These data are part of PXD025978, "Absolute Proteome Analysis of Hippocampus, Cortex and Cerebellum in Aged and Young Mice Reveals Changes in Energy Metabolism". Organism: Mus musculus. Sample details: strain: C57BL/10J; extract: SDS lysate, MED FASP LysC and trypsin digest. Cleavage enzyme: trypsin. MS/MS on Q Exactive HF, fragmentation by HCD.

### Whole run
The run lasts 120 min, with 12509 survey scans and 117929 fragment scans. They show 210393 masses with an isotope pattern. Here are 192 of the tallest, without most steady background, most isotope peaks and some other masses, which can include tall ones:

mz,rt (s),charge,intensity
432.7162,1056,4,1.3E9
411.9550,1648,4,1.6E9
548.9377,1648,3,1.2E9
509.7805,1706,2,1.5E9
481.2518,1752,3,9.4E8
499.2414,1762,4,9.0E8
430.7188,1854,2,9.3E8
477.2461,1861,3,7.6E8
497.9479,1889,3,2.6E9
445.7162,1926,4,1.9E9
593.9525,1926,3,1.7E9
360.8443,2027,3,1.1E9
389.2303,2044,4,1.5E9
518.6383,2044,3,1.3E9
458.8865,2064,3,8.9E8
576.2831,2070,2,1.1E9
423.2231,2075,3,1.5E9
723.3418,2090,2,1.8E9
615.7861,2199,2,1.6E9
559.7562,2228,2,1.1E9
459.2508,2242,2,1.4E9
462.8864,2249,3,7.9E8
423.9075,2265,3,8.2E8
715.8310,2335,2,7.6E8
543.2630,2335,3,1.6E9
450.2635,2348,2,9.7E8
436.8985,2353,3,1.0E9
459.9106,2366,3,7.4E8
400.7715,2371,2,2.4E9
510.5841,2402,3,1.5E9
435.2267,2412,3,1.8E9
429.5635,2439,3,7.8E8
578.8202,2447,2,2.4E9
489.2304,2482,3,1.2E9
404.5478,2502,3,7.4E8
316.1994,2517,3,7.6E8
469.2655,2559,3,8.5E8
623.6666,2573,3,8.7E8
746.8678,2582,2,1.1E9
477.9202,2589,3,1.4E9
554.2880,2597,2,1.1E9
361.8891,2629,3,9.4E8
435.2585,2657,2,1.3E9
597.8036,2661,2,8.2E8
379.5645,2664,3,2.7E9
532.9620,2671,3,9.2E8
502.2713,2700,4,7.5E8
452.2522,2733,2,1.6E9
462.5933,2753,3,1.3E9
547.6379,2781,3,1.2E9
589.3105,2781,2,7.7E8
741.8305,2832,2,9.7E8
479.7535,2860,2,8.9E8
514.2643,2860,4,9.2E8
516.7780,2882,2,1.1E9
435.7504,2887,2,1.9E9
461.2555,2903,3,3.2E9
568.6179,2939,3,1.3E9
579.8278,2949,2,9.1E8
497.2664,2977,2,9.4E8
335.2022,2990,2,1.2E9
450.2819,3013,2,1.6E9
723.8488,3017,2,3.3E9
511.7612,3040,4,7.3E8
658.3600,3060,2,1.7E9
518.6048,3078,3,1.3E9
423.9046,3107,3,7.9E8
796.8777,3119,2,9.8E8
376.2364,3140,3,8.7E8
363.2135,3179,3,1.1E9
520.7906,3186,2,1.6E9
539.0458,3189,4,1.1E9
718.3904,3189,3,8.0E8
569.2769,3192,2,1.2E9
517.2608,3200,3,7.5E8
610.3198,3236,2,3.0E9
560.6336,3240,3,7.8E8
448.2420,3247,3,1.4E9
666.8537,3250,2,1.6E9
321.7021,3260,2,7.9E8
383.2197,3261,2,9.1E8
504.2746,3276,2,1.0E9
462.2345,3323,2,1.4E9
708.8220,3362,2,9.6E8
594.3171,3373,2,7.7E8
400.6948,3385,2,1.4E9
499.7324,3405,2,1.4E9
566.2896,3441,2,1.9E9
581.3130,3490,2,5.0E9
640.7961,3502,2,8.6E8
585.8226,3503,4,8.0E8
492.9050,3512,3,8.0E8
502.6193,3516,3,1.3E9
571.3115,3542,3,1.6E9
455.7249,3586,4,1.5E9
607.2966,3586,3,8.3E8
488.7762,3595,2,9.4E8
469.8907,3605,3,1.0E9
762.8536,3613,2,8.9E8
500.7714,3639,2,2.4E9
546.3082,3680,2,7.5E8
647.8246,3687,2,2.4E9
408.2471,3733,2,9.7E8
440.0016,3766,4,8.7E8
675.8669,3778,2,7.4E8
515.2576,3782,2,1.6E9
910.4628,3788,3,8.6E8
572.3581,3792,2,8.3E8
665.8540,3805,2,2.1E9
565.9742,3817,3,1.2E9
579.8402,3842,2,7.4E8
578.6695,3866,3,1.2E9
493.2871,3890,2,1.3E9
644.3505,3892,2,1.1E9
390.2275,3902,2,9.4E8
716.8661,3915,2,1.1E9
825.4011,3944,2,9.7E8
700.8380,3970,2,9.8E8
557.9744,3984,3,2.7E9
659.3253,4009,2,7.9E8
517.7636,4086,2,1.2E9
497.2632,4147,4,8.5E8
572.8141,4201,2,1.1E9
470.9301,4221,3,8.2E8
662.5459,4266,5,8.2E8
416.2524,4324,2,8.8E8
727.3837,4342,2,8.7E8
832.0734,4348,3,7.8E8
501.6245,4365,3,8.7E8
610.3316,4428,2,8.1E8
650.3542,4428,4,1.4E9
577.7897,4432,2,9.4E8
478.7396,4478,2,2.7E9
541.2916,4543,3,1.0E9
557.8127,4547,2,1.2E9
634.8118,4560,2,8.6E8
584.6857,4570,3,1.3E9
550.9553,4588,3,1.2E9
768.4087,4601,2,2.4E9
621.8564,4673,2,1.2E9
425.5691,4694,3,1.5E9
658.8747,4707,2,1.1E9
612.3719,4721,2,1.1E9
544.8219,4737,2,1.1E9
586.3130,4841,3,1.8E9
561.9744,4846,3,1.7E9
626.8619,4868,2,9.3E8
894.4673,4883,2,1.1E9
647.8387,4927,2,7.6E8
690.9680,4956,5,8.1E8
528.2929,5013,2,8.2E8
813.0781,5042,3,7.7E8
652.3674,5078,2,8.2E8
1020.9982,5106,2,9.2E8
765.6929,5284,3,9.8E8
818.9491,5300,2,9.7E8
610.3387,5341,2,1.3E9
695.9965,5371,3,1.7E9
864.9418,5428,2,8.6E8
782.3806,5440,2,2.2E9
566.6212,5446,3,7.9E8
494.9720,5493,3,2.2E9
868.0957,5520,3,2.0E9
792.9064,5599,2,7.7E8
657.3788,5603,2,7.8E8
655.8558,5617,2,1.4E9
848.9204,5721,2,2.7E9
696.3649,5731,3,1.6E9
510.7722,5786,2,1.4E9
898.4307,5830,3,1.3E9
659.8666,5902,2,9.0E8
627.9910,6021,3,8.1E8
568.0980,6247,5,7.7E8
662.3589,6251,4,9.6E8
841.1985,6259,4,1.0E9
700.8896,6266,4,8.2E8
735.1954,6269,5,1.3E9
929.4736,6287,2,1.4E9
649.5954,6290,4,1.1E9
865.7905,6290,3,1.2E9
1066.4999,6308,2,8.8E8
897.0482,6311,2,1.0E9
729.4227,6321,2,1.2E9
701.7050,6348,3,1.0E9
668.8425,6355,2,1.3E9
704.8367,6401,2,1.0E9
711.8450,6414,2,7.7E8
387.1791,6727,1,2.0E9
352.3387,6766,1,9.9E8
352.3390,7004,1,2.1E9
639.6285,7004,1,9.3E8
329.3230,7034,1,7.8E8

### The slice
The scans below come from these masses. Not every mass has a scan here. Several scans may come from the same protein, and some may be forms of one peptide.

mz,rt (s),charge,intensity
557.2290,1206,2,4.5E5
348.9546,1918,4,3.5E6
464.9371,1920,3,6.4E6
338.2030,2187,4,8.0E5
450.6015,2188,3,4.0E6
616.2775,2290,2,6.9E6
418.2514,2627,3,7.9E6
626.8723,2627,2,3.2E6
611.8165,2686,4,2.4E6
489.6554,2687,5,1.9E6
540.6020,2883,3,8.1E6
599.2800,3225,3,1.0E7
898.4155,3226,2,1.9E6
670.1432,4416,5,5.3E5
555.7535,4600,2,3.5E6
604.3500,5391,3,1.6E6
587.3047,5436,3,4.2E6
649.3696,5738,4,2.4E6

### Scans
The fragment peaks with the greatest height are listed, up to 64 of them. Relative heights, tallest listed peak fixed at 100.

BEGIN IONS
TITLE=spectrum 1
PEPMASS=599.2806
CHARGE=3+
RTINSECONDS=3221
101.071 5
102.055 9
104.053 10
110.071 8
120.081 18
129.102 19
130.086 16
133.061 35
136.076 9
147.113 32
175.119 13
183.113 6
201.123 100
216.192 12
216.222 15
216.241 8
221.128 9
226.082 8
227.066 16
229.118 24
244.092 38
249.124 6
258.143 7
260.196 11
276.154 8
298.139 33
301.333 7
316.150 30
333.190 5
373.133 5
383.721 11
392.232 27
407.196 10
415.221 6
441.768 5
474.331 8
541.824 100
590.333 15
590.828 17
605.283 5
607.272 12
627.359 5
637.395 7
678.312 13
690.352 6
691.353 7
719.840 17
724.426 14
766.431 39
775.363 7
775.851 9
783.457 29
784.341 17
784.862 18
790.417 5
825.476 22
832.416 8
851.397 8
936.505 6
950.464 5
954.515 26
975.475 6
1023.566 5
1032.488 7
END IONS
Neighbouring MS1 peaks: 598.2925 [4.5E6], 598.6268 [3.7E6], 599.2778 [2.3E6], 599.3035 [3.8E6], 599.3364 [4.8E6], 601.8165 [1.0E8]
Fragment matches:
y1 +K 147.113
y2 +E 276.154
y3 +M 407.196
y5 +AE 607.272
y6 +A 678.312
y10 2+ 605.283
y12 2+ +TQ 719.840
b2 +DL 229.118
y1-H2O 129.102
y1-NH3 130.086
y2-H2O 258.143
y13-H2O 2+ 775.363
y13-NH3 2+ 775.851
a2 201.123
Imm-Q 101.071
Imm-E 102.055
Imm-M 104.053
Imm-F 120.081
Peptide candidates: {"DLETQRNNFAAEMEK": 0.99}
Likely interfering peptide: DQETSYTIIK, charge 2, m/z 599.30; its peaks: b2 244.092, y2 260.196, b3 373.133, y4 474.331, y5 637.395, y6 724.426, y7 825.476, y8 954.515

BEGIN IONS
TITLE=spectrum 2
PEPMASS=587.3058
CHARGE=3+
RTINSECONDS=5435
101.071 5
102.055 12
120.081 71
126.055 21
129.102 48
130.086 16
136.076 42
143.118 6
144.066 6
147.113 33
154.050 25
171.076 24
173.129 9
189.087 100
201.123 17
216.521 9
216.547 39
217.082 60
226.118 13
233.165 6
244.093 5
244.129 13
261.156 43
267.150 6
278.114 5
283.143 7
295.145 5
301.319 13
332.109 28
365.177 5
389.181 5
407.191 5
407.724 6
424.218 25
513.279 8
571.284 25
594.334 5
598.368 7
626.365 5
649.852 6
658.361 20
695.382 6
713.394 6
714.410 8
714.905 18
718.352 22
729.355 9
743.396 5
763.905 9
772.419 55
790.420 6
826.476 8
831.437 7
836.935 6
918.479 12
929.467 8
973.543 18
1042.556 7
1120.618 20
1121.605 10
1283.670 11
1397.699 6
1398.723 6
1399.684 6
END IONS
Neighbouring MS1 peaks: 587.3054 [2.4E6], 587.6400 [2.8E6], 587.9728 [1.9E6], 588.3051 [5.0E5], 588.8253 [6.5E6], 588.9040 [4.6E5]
Fragment matches:
y1 +K 147.113
y2 +N 261.156
y3 +Y 424.218
y4 +F 571.284
y5 +F 718.352
y6 +L 831.437
y7 +S 918.479
y9 2+ +RI 594.334
y10 2+ +Q 658.361
y11 2+ +I 714.905
y12 2+ +D 772.419
y13 2+ +E 836.935
b2 +SE 217.082
b3 +D 332.109
b6 +IQR 729.355
b6 2+ 365.177
b8 +IS 929.467
b9 +L 1042.556
y1-H2O 129.102
y1-NH3 130.086
y2-NH3 244.129
y3-NH3 407.191
y10-NH3 2+ 649.852
y12-NH3 2+ 763.905
a2 189.087
internal-IS-CO 173.129
internal-IS 201.123
internal-FF-CO 267.150
internal-YN 278.114
internal-FF 295.145
internal-DIQR 513.279
Imm-Q 101.071
Imm-E 102.055
Imm-F 120.081
Imm-Y 136.076
Peptide candidates: {"SEDIQRISLFFYNK": 0.99}

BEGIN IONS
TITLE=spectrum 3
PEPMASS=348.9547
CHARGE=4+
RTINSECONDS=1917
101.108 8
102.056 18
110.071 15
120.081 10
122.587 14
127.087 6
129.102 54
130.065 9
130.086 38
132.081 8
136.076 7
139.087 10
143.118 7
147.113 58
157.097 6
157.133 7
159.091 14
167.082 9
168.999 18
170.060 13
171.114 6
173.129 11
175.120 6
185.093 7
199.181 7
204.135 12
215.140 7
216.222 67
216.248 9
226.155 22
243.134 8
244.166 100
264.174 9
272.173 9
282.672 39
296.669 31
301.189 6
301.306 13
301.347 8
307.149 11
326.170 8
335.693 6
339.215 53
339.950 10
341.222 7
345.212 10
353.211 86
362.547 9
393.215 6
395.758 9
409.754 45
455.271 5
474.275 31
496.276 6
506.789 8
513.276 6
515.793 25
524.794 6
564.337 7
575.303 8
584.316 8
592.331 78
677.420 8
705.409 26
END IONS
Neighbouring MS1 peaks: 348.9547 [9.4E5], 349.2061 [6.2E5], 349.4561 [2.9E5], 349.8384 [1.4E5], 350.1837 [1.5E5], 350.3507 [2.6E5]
Fragment matches:
y1 +K 147.113
y2 +P 244.166
y2 2+ 122.587
y3 +T 345.212
y5 +ET 575.303
b4 455.271
b5 +H 592.331
b5 2+ 296.669
b6 +L 705.409
b6 2+ 353.211
b7 2+ +L 409.754
b8 2+ +E 474.275
b9 2+ +T 524.794
y1-H2O 129.102
y1-NH3 130.086
y2-H2O 226.155
y6-H2O 2+ 335.693
b9-H2O 2+ 515.793
a2 157.133
a5 564.337
a6 677.420
internal-LE-CO 215.140
internal-LE 243.134
Imm-K 101.108
Imm-E 102.056
Imm-H 110.071
Peptide candidates: {"ALRNHLLETTPK": 0.99}

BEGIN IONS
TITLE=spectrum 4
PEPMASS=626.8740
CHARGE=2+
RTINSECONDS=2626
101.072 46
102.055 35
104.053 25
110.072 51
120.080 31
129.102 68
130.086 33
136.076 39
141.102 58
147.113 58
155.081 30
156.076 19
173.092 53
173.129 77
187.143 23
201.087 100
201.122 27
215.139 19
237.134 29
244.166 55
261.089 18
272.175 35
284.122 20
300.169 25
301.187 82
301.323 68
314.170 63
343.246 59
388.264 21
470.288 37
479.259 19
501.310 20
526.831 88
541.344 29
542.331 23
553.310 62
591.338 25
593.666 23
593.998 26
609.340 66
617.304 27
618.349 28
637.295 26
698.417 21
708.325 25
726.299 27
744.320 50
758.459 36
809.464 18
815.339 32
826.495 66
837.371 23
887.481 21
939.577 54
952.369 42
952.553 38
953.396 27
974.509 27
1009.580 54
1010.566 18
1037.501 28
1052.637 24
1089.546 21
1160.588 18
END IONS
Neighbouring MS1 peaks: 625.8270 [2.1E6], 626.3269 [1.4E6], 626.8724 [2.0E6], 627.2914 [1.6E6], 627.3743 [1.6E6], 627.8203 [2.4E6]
Fragment matches:
y1 +K 147.113
y2 +P 244.166
y3 +G 301.187
y5 +LQ 542.331
y7 +QR 826.495
y8 +I 939.577
y8 2+ 470.288
y9 2+ +I 526.831
b2 +AE 201.087
b3 +I 314.170
b8 952.553
b9 +G 1009.580
y1-H2O 129.102
y1-NH3 130.086
y7-NH3 809.464
a2 173.092
Imm-Q 101.072
Imm-E 102.055
Peptide candidates: {"AEIIQRLQGPK": 0.99}

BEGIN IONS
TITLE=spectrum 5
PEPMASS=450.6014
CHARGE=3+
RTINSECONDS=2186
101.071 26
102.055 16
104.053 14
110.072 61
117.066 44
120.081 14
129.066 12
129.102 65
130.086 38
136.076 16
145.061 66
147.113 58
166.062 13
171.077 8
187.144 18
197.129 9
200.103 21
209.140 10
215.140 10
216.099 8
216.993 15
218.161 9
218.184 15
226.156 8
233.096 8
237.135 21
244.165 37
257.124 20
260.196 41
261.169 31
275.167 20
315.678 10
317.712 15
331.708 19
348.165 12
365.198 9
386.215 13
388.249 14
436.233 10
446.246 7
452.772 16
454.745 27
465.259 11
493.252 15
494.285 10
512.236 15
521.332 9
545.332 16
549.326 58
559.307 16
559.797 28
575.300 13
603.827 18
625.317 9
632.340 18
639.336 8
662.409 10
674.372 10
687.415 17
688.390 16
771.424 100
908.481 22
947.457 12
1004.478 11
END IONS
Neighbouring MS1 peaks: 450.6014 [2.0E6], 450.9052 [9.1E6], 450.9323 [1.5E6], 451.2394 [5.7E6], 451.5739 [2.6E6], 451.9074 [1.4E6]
Fragment matches:
y1 +K 147.113
y2 +P 244.165
y5 +ETT 575.300
y6 +L 688.390
b5 549.326
b5 2+ 275.167
b6 +L 662.409
b6 2+ 331.708
b7 2+ +L 388.249
b8 2+ +E 452.772
y1-H2O 129.102
y1-NH3 130.086
y2-H2O 226.156
b9-H2O 2+ 494.285
a5 521.332
Imm-E 102.055
Imm-H 110.072
Peptide candidates: {"ALRAHLLETTPK": 0.99}
Likely interfering peptide: SGAQVHPEGVELK, charge 3, m/z 450.91; its peaks: b2 145.061, b3 216.099, y2 260.196, y5 545.332, y6 674.372, y7 771.424, y8 908.481

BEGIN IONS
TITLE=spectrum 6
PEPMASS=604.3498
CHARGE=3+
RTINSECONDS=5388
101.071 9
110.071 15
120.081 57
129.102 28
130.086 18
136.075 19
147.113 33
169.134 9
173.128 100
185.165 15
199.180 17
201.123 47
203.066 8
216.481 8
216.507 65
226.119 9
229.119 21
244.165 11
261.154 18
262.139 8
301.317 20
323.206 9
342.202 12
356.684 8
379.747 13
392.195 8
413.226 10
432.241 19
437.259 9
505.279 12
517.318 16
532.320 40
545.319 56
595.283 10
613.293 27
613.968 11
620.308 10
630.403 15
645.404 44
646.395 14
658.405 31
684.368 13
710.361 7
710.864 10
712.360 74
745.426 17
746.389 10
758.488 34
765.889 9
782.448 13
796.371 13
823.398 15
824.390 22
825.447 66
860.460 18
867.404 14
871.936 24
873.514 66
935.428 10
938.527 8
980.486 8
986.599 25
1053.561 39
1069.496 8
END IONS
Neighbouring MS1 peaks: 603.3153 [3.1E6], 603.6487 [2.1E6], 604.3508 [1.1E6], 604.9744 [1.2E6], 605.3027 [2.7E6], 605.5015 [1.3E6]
Fragment matches:
y1 +K 147.113
y4 +QRT 532.320
y5 +I 645.404
y5 2+ 323.206
y6 +L 758.488
y6 2+ 379.747
y7 +D 873.514
y7 2+ 437.259
y8 +I 986.599
b5 613.293
b6 +V 712.360
b6 2+ 356.684
b7 +L 825.447
b7 2+ 413.226
b8 +I 938.527
b9 +D 1053.561
b13 2+ 782.448
y1-H2O 129.102
y1-NH3 130.086
b5-H2O 595.283
a6 684.368
internal-LID 342.202
Imm-Q 101.071
Peptide candidates: {"ERPETVLIDLIQRTK": 0.98}

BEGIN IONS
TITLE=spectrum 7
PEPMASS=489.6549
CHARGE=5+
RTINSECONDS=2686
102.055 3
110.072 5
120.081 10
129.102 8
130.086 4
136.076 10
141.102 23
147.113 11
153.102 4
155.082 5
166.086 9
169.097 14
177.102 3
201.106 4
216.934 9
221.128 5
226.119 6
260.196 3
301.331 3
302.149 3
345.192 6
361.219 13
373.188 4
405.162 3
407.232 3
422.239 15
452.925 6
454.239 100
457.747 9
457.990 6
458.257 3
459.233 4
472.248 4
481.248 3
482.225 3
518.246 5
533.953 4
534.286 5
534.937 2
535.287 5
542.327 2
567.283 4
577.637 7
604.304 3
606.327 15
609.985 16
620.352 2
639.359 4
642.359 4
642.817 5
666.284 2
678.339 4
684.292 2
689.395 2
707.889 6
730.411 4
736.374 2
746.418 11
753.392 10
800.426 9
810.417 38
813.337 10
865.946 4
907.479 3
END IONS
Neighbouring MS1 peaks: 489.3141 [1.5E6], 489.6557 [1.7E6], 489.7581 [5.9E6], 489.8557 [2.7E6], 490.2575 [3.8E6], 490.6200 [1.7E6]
Fragment matches:
y1 +K 147.113
y10 2+ 639.359
y11 2+ +H 707.889
y13 2+ +GQ 800.426
y13 3+ 533.953
y14 2+ +M 865.946
y14 3+ 577.637
y15 3+ +P 609.985
b5 518.246
y1-H2O 129.102
y1-NH3 130.086
Imm-H 110.072
Imm-F 120.081
y13 3+ isotope 534.286
Peptide candidates: {"ISTTDVPMGQHNFQNRTLRTK": 0.90}

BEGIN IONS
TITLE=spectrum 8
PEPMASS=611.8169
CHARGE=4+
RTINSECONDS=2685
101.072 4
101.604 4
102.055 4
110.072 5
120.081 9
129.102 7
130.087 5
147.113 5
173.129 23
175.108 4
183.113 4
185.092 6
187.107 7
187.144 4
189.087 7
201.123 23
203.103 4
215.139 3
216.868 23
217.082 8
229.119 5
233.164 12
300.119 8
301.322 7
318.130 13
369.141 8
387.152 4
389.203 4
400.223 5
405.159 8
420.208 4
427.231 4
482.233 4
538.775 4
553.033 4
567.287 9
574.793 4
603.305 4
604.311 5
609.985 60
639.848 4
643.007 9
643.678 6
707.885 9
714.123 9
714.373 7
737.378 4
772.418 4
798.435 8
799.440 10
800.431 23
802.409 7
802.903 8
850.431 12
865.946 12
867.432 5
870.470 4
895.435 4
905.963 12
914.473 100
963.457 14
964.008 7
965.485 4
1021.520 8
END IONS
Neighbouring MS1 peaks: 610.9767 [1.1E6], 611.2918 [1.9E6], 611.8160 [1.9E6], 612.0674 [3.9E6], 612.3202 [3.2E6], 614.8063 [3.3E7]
The same neutral mass as scan 7, in a different charge state and at about the same time. Shared peaks include that scan's y1, y11 2+, y13 2+, y14 2+ and y15 3+.
Fragment matches:
y1 +K 147.113
y11 2+ 707.885
y13 2+ +GQ 800.431
y14 2+ +M 865.946
y15 2+ +P 914.473
y15 3+ 609.985
y16 2+ +V 964.008
y16 3+ 643.007
y17 2+ +D 1021.520
b2 +IS 201.123
b7 714.373
y1-H2O 129.102
y1-NH3 130.087
y15-NH3 2+ 905.963
b2-H2O 183.113
a2 173.129
internal-TT-CO 175.108
internal-TT-H2O 185.092
internal-TL-CO 187.144
internal-ST 189.087
internal-TT 203.103
internal-TL 215.139
internal-TD 217.082
internal-TTD-H2O 300.119
internal-TTD 318.130
internal-STTD 405.159
Imm-Q 101.072
Imm-H 110.072
Imm-F 120.081
Peptide candidates: {"ISTTDVPMGQHNFQNRTLRTK": 0.90}

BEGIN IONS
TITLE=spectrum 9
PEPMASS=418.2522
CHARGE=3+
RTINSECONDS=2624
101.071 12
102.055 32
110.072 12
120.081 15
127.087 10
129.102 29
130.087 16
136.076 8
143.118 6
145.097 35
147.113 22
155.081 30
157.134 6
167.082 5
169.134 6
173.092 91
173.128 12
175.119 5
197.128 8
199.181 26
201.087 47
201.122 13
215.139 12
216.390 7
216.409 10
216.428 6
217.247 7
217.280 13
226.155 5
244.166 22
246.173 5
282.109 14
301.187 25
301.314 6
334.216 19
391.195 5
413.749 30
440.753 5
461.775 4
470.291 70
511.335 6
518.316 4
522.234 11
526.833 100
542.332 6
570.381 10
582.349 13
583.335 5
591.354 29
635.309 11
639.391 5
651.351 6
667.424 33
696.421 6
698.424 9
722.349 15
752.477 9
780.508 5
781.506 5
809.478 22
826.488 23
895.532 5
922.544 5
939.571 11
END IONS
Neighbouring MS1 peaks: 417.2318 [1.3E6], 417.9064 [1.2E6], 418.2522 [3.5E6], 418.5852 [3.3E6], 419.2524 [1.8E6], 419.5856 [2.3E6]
The same neutral mass as scan 4, at another charge and at about the same time. The peaks in common include that scan's y1, y2, y3, y5, y7, y8, y8 2+ and y9 2+.
Fragment matches:
y1 +K 147.113
y2 +P 244.166
y3 +G 301.187
y5 +LQ 542.332
y7 +QR 826.488
y7 2+ 413.749
y8 +I 939.571
y8 2+ 470.291
y9 2+ +I 526.833
y10 2+ +E 591.354
b2 +AE 201.087
y1-H2O 129.102
y1-NH3 130.087
y2-H2O 226.155
y8-NH3 922.544
y8-NH3 2+ 461.775
y9-NH3 2+ 518.316
y10-H2O 2+ 582.349
a2 173.092
internal-GP-CO 127.087
internal-GP 155.081
internal-IIQR 511.335
Imm-Q 101.071
Imm-E 102.055
Peptide candidates: {"AEIIQRLQGPK": 0.99}

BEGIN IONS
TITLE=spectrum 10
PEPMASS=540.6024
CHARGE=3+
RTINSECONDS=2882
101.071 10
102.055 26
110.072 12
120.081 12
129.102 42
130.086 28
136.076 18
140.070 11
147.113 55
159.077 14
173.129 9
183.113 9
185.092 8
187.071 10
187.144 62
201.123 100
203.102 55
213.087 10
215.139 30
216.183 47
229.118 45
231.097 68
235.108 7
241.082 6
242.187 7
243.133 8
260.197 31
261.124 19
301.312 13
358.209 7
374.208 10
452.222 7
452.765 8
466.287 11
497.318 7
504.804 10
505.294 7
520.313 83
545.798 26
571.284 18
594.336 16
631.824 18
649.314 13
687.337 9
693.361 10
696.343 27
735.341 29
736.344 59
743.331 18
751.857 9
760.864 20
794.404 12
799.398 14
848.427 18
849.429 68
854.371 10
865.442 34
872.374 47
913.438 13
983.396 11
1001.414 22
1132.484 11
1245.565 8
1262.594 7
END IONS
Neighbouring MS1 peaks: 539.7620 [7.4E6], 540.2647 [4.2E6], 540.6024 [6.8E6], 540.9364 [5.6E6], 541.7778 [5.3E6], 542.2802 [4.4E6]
Fragment matches:
y1 +K 147.113
y2 +L 260.197
y4 +PY 520.313
y7 2+ +IRD 452.765
y9 2+ +GE 545.798
y11 2+ +GD 631.824
y12 2+ +E 696.343
y13 2+ +E 760.864
b2 +VE 229.118
y1-H2O 129.102
y1-NH3 130.086
y2-H2O 242.187
y12-H2O 2+ 687.337
y13-H2O 2+ 751.857
a2 201.123
internal-PYL 374.208
Imm-E 102.055
Imm-Y 136.076
Peptide candidates: {"VEEGDGEIRDPYLK": 0.99}
Likely interfering peptide: DAVRELDNLQYRK, charge 3, m/z 540.62; its peaks: b2 187.071, b5 571.284, y4 594.336, b7 799.398, b8 913.438

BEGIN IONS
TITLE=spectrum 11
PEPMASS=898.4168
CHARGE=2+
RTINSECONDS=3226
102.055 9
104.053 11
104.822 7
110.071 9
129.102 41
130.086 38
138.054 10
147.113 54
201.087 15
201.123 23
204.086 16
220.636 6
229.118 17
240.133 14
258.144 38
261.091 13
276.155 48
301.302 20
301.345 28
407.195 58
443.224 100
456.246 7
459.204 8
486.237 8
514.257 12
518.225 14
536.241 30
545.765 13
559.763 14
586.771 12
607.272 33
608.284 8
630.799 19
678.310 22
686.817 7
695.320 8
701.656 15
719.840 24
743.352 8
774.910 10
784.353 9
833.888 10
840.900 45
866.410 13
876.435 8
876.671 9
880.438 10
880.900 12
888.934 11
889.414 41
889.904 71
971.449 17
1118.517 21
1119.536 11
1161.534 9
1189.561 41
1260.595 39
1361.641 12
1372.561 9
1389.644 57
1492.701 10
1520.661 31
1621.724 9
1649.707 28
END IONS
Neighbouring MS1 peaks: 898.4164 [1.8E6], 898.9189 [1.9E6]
Same neutral mass as scan 1, in a different charge state and at about the same time. The peaks in common include scan 1's b2, y1, y2, y3, y5, y6 and y12 2+.
Fragment matches:
y1 +K 147.113
y2 +E 276.155
y3 +M 407.195
y4 +E 536.241
y5 +A 607.272
y6 +A 678.310
y12 2+ 719.840
y13 2+ +E 784.353
y14 2+ +L 840.900
b2 +DL 229.118
b4 +ET 459.204
b8 971.449
b8 2+ 486.237
b9 +F 1118.517
b9 2+ 559.763
b10 +A 1189.561
b11 +A 1260.595
b11 2+ 630.799
b12 +E 1389.644
b12 2+ 695.320
b13 +M 1520.661
b14 +E 1649.707
y1-H2O 129.102
y1-NH3 130.086
y2-H2O 258.144
y4-H2O 518.225
b10-NH3 2+ 586.771
b12-NH3 2+ 686.817
a2 201.123
a12 1361.641
a14 1621.724
prec-H2O 2+ 889.414
prec-NH3 2+ 889.904
internal-AE 201.087
internal-EM 261.091
Imm-E 102.055
Imm-M 104.053
Peptide candidates: {"DLETQRNNFAAEMEK": 0.99}

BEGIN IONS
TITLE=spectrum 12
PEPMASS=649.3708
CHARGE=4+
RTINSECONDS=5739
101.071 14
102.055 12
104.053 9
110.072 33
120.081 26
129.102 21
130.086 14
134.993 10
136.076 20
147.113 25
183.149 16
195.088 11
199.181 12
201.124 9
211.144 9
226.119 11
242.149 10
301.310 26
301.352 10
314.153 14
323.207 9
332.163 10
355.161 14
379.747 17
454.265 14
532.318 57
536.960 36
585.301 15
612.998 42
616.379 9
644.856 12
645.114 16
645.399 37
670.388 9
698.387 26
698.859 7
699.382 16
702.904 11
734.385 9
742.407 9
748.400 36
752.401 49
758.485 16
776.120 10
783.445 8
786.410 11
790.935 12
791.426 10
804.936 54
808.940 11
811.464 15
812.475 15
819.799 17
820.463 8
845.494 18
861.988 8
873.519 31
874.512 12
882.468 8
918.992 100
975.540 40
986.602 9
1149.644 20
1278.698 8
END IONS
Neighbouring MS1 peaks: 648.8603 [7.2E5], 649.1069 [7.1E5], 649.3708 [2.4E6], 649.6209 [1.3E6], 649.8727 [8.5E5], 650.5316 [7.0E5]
Relative to scan 6, the neutral mass is about 783.43 Da heavier. Shared peaks include scan 6's y1, y4, y5, y5 2+, y6, y6 2+, y7 and y8. Moved by the same mass, divided by the ion's charge: scan 6's b6 2+ to 748.400 (b12 2+ here), b7 2+ to 804.936 (b13 2+ here).
Fragment matches:
y1 +K 147.113
y4 +QRT 532.318
y5 +I 645.399
y5 2+ 323.207
y6 +L 758.485
y6 2+ 379.747
y7 +D 873.519
y8 +I 986.602
y19 3+ 776.120
y20 3+ +M 819.799
b11 2+ 698.859
b12 2+ +V 748.400
b13 2+ +L 804.936
b13 3+ 536.960
b15 2+ +ID 918.992
b15 3+ 612.998
b16 2+ +L 975.540
y1-H2O 129.102
y1-NH3 130.086
prec-H2O 4+ 644.856
prec-NH3 4+ 645.114
internal-TV 201.124
internal-IQ 242.149
Imm-Q 101.071
Imm-E 102.055
Imm-M 104.053
Imm-H 110.072
Imm-F 120.081
Peptide candidates: {"HMFVLRERPETVLIDLIQRTK": 0.99}

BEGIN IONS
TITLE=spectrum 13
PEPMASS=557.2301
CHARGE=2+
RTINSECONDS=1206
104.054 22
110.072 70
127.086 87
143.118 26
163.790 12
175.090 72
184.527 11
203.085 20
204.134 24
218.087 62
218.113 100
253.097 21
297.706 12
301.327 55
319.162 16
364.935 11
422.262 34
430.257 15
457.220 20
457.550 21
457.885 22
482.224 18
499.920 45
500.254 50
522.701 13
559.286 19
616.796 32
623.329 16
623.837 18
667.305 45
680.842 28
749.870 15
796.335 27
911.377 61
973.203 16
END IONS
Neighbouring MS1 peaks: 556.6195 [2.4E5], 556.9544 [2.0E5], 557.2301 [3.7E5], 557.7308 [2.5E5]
Fragment matches:
y2 +GK 204.134
y3 +D 319.162
y4 +Y 482.224
y6 +GQ 667.305
y8 +DE 911.377
b2 +AM 203.085
a2 175.090
Imm-M 104.054
Peptide candidates: {"AMDEGQYDGK": 0.99}

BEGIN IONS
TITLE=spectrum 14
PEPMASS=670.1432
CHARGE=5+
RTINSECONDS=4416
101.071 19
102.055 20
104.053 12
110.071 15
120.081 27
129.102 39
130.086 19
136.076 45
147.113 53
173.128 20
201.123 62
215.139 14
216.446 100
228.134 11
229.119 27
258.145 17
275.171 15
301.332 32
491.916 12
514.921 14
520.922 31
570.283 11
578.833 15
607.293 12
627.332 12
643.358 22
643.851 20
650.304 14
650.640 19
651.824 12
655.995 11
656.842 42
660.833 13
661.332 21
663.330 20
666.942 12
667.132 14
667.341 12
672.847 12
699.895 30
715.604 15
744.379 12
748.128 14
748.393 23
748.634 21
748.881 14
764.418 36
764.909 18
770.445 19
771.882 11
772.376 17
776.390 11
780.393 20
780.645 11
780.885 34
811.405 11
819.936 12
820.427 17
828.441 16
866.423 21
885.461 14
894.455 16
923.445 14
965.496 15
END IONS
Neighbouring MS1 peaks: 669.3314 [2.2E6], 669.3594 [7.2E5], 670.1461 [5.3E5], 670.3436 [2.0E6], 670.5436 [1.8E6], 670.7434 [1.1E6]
Fragment matches:
y1 +K 147.113
y2 +Q 275.171
y9 2+ 578.833
y10 2+ +E 643.358
y11 2+ +L 699.895
y12 2+ +E 764.418
y13 2+ +Q 828.441
b2 +DL 229.119
b11 2+ 672.847
b12 3+ +E 491.916
b13 2+ +S 780.885
b13 3+ 520.922
b15 3+ +MQ 607.293
b16 3+ +E 650.304
y1-H2O 129.102
y1-NH3 130.086
y2-NH3 258.145
y13-NH3 2+ 819.936
y14-NH3 2+ 885.461
b13-H2O 2+ 771.882
b13-NH3 2+ 772.376
a2 201.123
internal-EFRH 570.283
Imm-Q 101.071
Imm-E 102.055
Imm-M 104.053
Imm-H 110.071
Imm-F 120.081
b16 3+ isotope 650.640
Peptide candidates: {"DLEHAMLLRQHESMQELEFRHLNTIQK": 0.90}

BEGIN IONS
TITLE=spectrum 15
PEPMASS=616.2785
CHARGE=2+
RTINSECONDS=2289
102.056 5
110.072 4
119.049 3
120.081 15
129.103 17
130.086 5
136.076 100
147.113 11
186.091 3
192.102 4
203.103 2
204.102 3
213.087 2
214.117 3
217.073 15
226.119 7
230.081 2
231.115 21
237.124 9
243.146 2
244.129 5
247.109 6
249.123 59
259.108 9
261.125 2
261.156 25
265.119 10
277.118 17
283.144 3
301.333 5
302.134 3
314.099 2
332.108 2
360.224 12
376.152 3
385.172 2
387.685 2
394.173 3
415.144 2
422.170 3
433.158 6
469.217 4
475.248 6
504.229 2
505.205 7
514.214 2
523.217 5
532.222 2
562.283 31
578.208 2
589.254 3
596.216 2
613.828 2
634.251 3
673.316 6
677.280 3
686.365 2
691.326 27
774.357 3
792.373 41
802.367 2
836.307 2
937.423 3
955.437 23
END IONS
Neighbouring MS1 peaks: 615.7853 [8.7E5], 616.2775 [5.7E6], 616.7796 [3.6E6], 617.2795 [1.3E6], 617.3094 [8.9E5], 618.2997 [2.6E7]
Fragment matches:
y1 +K 147.113
y2 +N 261.156
y3 +V 360.224
y4 +D 475.248
y5 +S 562.283
y6 +E 691.326
y7 +T 792.373
y8 +Y 955.437
b2 +EF 277.118
y1-H2O 129.103
y1-NH3 130.086
y2-H2O 243.146
y2-NH3 244.129
y6-H2O 673.316
y7-H2O 774.357
y7-H2O 2+ 387.685
y8-H2O 937.423
y8-H2O 2+ 469.217
b2-H2O 259.108
b3-H2O 422.170
b4-H2O 523.217
a1 102.056
a2 249.123
internal-VN 214.117
internal-YT-CO 237.124
internal-YT-H2O 247.109
internal-YT 265.119
internal-SDV 302.134
internal-ESD-H2O 314.099
internal-ESD 332.108
internal-TESD 433.158
Imm-F 120.081
Imm-Y 136.076
Peptide candidates: {"EFYTESDVNK": 0.99}

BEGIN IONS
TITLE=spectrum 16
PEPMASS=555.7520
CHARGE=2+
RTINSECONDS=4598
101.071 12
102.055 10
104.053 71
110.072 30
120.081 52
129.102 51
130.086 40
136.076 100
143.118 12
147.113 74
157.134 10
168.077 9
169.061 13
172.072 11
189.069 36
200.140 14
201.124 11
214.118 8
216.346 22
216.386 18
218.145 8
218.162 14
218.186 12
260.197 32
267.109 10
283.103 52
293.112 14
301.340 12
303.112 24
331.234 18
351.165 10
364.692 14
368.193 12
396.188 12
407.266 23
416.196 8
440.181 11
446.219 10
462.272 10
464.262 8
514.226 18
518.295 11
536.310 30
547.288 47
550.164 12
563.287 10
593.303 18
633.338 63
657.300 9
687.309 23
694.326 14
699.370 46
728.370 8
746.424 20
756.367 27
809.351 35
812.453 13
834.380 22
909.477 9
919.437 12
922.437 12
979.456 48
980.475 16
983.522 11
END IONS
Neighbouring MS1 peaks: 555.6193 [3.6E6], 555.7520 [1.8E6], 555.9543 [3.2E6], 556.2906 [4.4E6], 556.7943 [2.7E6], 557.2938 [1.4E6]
Fragment matches:
y1 +K 147.113
y2 +I 260.197
y3 +A 331.234
y5 +CE 563.287
y6 +M 694.326
y7 +D 809.351
y8 +L 922.437
y9 +G 979.456
b2 +MG 189.069
y1-H2O 129.102
y1-NH3 130.086
Imm-E 102.055
Imm-M 104.053
Peptide candidates: {"MGLDMCEAIK": 0.99}
Likely interfering peptide: VNIHEYYLGNMLAK, charge 3, m/z 555.62; its peaks: b2 214.118, y4 462.272, b4 464.262, b5 593.303, y6 633.338, y7 746.424, b6 756.367, b7 919.437

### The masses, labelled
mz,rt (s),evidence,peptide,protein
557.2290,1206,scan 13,AMDEGQYDGK,Taok1 (or a close relative)
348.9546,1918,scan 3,ALRNHLLETTPK,Taok1
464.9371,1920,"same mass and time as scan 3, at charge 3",ALRNHLLETTPK,Taok1
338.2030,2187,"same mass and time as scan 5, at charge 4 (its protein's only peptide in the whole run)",ALRAHLLETTPK,Taok2 (or a close relative) (rests on one peptide)
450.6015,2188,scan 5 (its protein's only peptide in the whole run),ALRAHLLETTPK,Taok2 (or a close relative) (rests on one peptide)
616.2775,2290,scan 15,EFYTESDVNK,Adcy2
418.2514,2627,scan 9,AEIIQRLQGPK,Adcy2
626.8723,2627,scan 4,AEIIQRLQGPK,Adcy2
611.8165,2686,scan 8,ISTTDVPMGQHNFQNRTLRTK,Adcy2
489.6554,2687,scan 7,ISTTDVPMGQHNFQNRTLRTK,Adcy2
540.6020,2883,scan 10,VEEGDGEIRDPYLK,Adcy2
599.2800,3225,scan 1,DLETQRNNFAAEMEK,Taok1
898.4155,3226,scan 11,DLETQRNNFAAEMEK,Taok1
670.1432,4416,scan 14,DLEHAMLLRQHESMQELEFRHLNTIQK,Taok1
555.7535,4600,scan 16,MGLDMCEAIK,Adcy2
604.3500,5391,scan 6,ERPETVLIDLIQRTK,Taok1
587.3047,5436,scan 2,SEDIQRISLFFYNK,Adcy2
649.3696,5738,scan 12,HMFVLRERPETVLIDLIQRTK,Taok1

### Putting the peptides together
- Scans 1, 3, 6, 11, 12, 13 and 14: 6 peptides of Serine/threonine-protein kinase TAO1 (Taok1, Q5F2E8). These scans cover residues 196-205, 278-298, 499-513, 646-672 and 739-750 of its 1001 residues. 1 of the peptides could also come from a close relative.
- Scans 2, 4, 7, 8, 9, 10, 15 and 16: 6 peptides of Adenylate cyclase type 2 (Adcy2, Q80TL1). These scans cover residues 257-267, 360-369, 440-453, 522-542, 572-585 and 897-906 of its 1090 residues.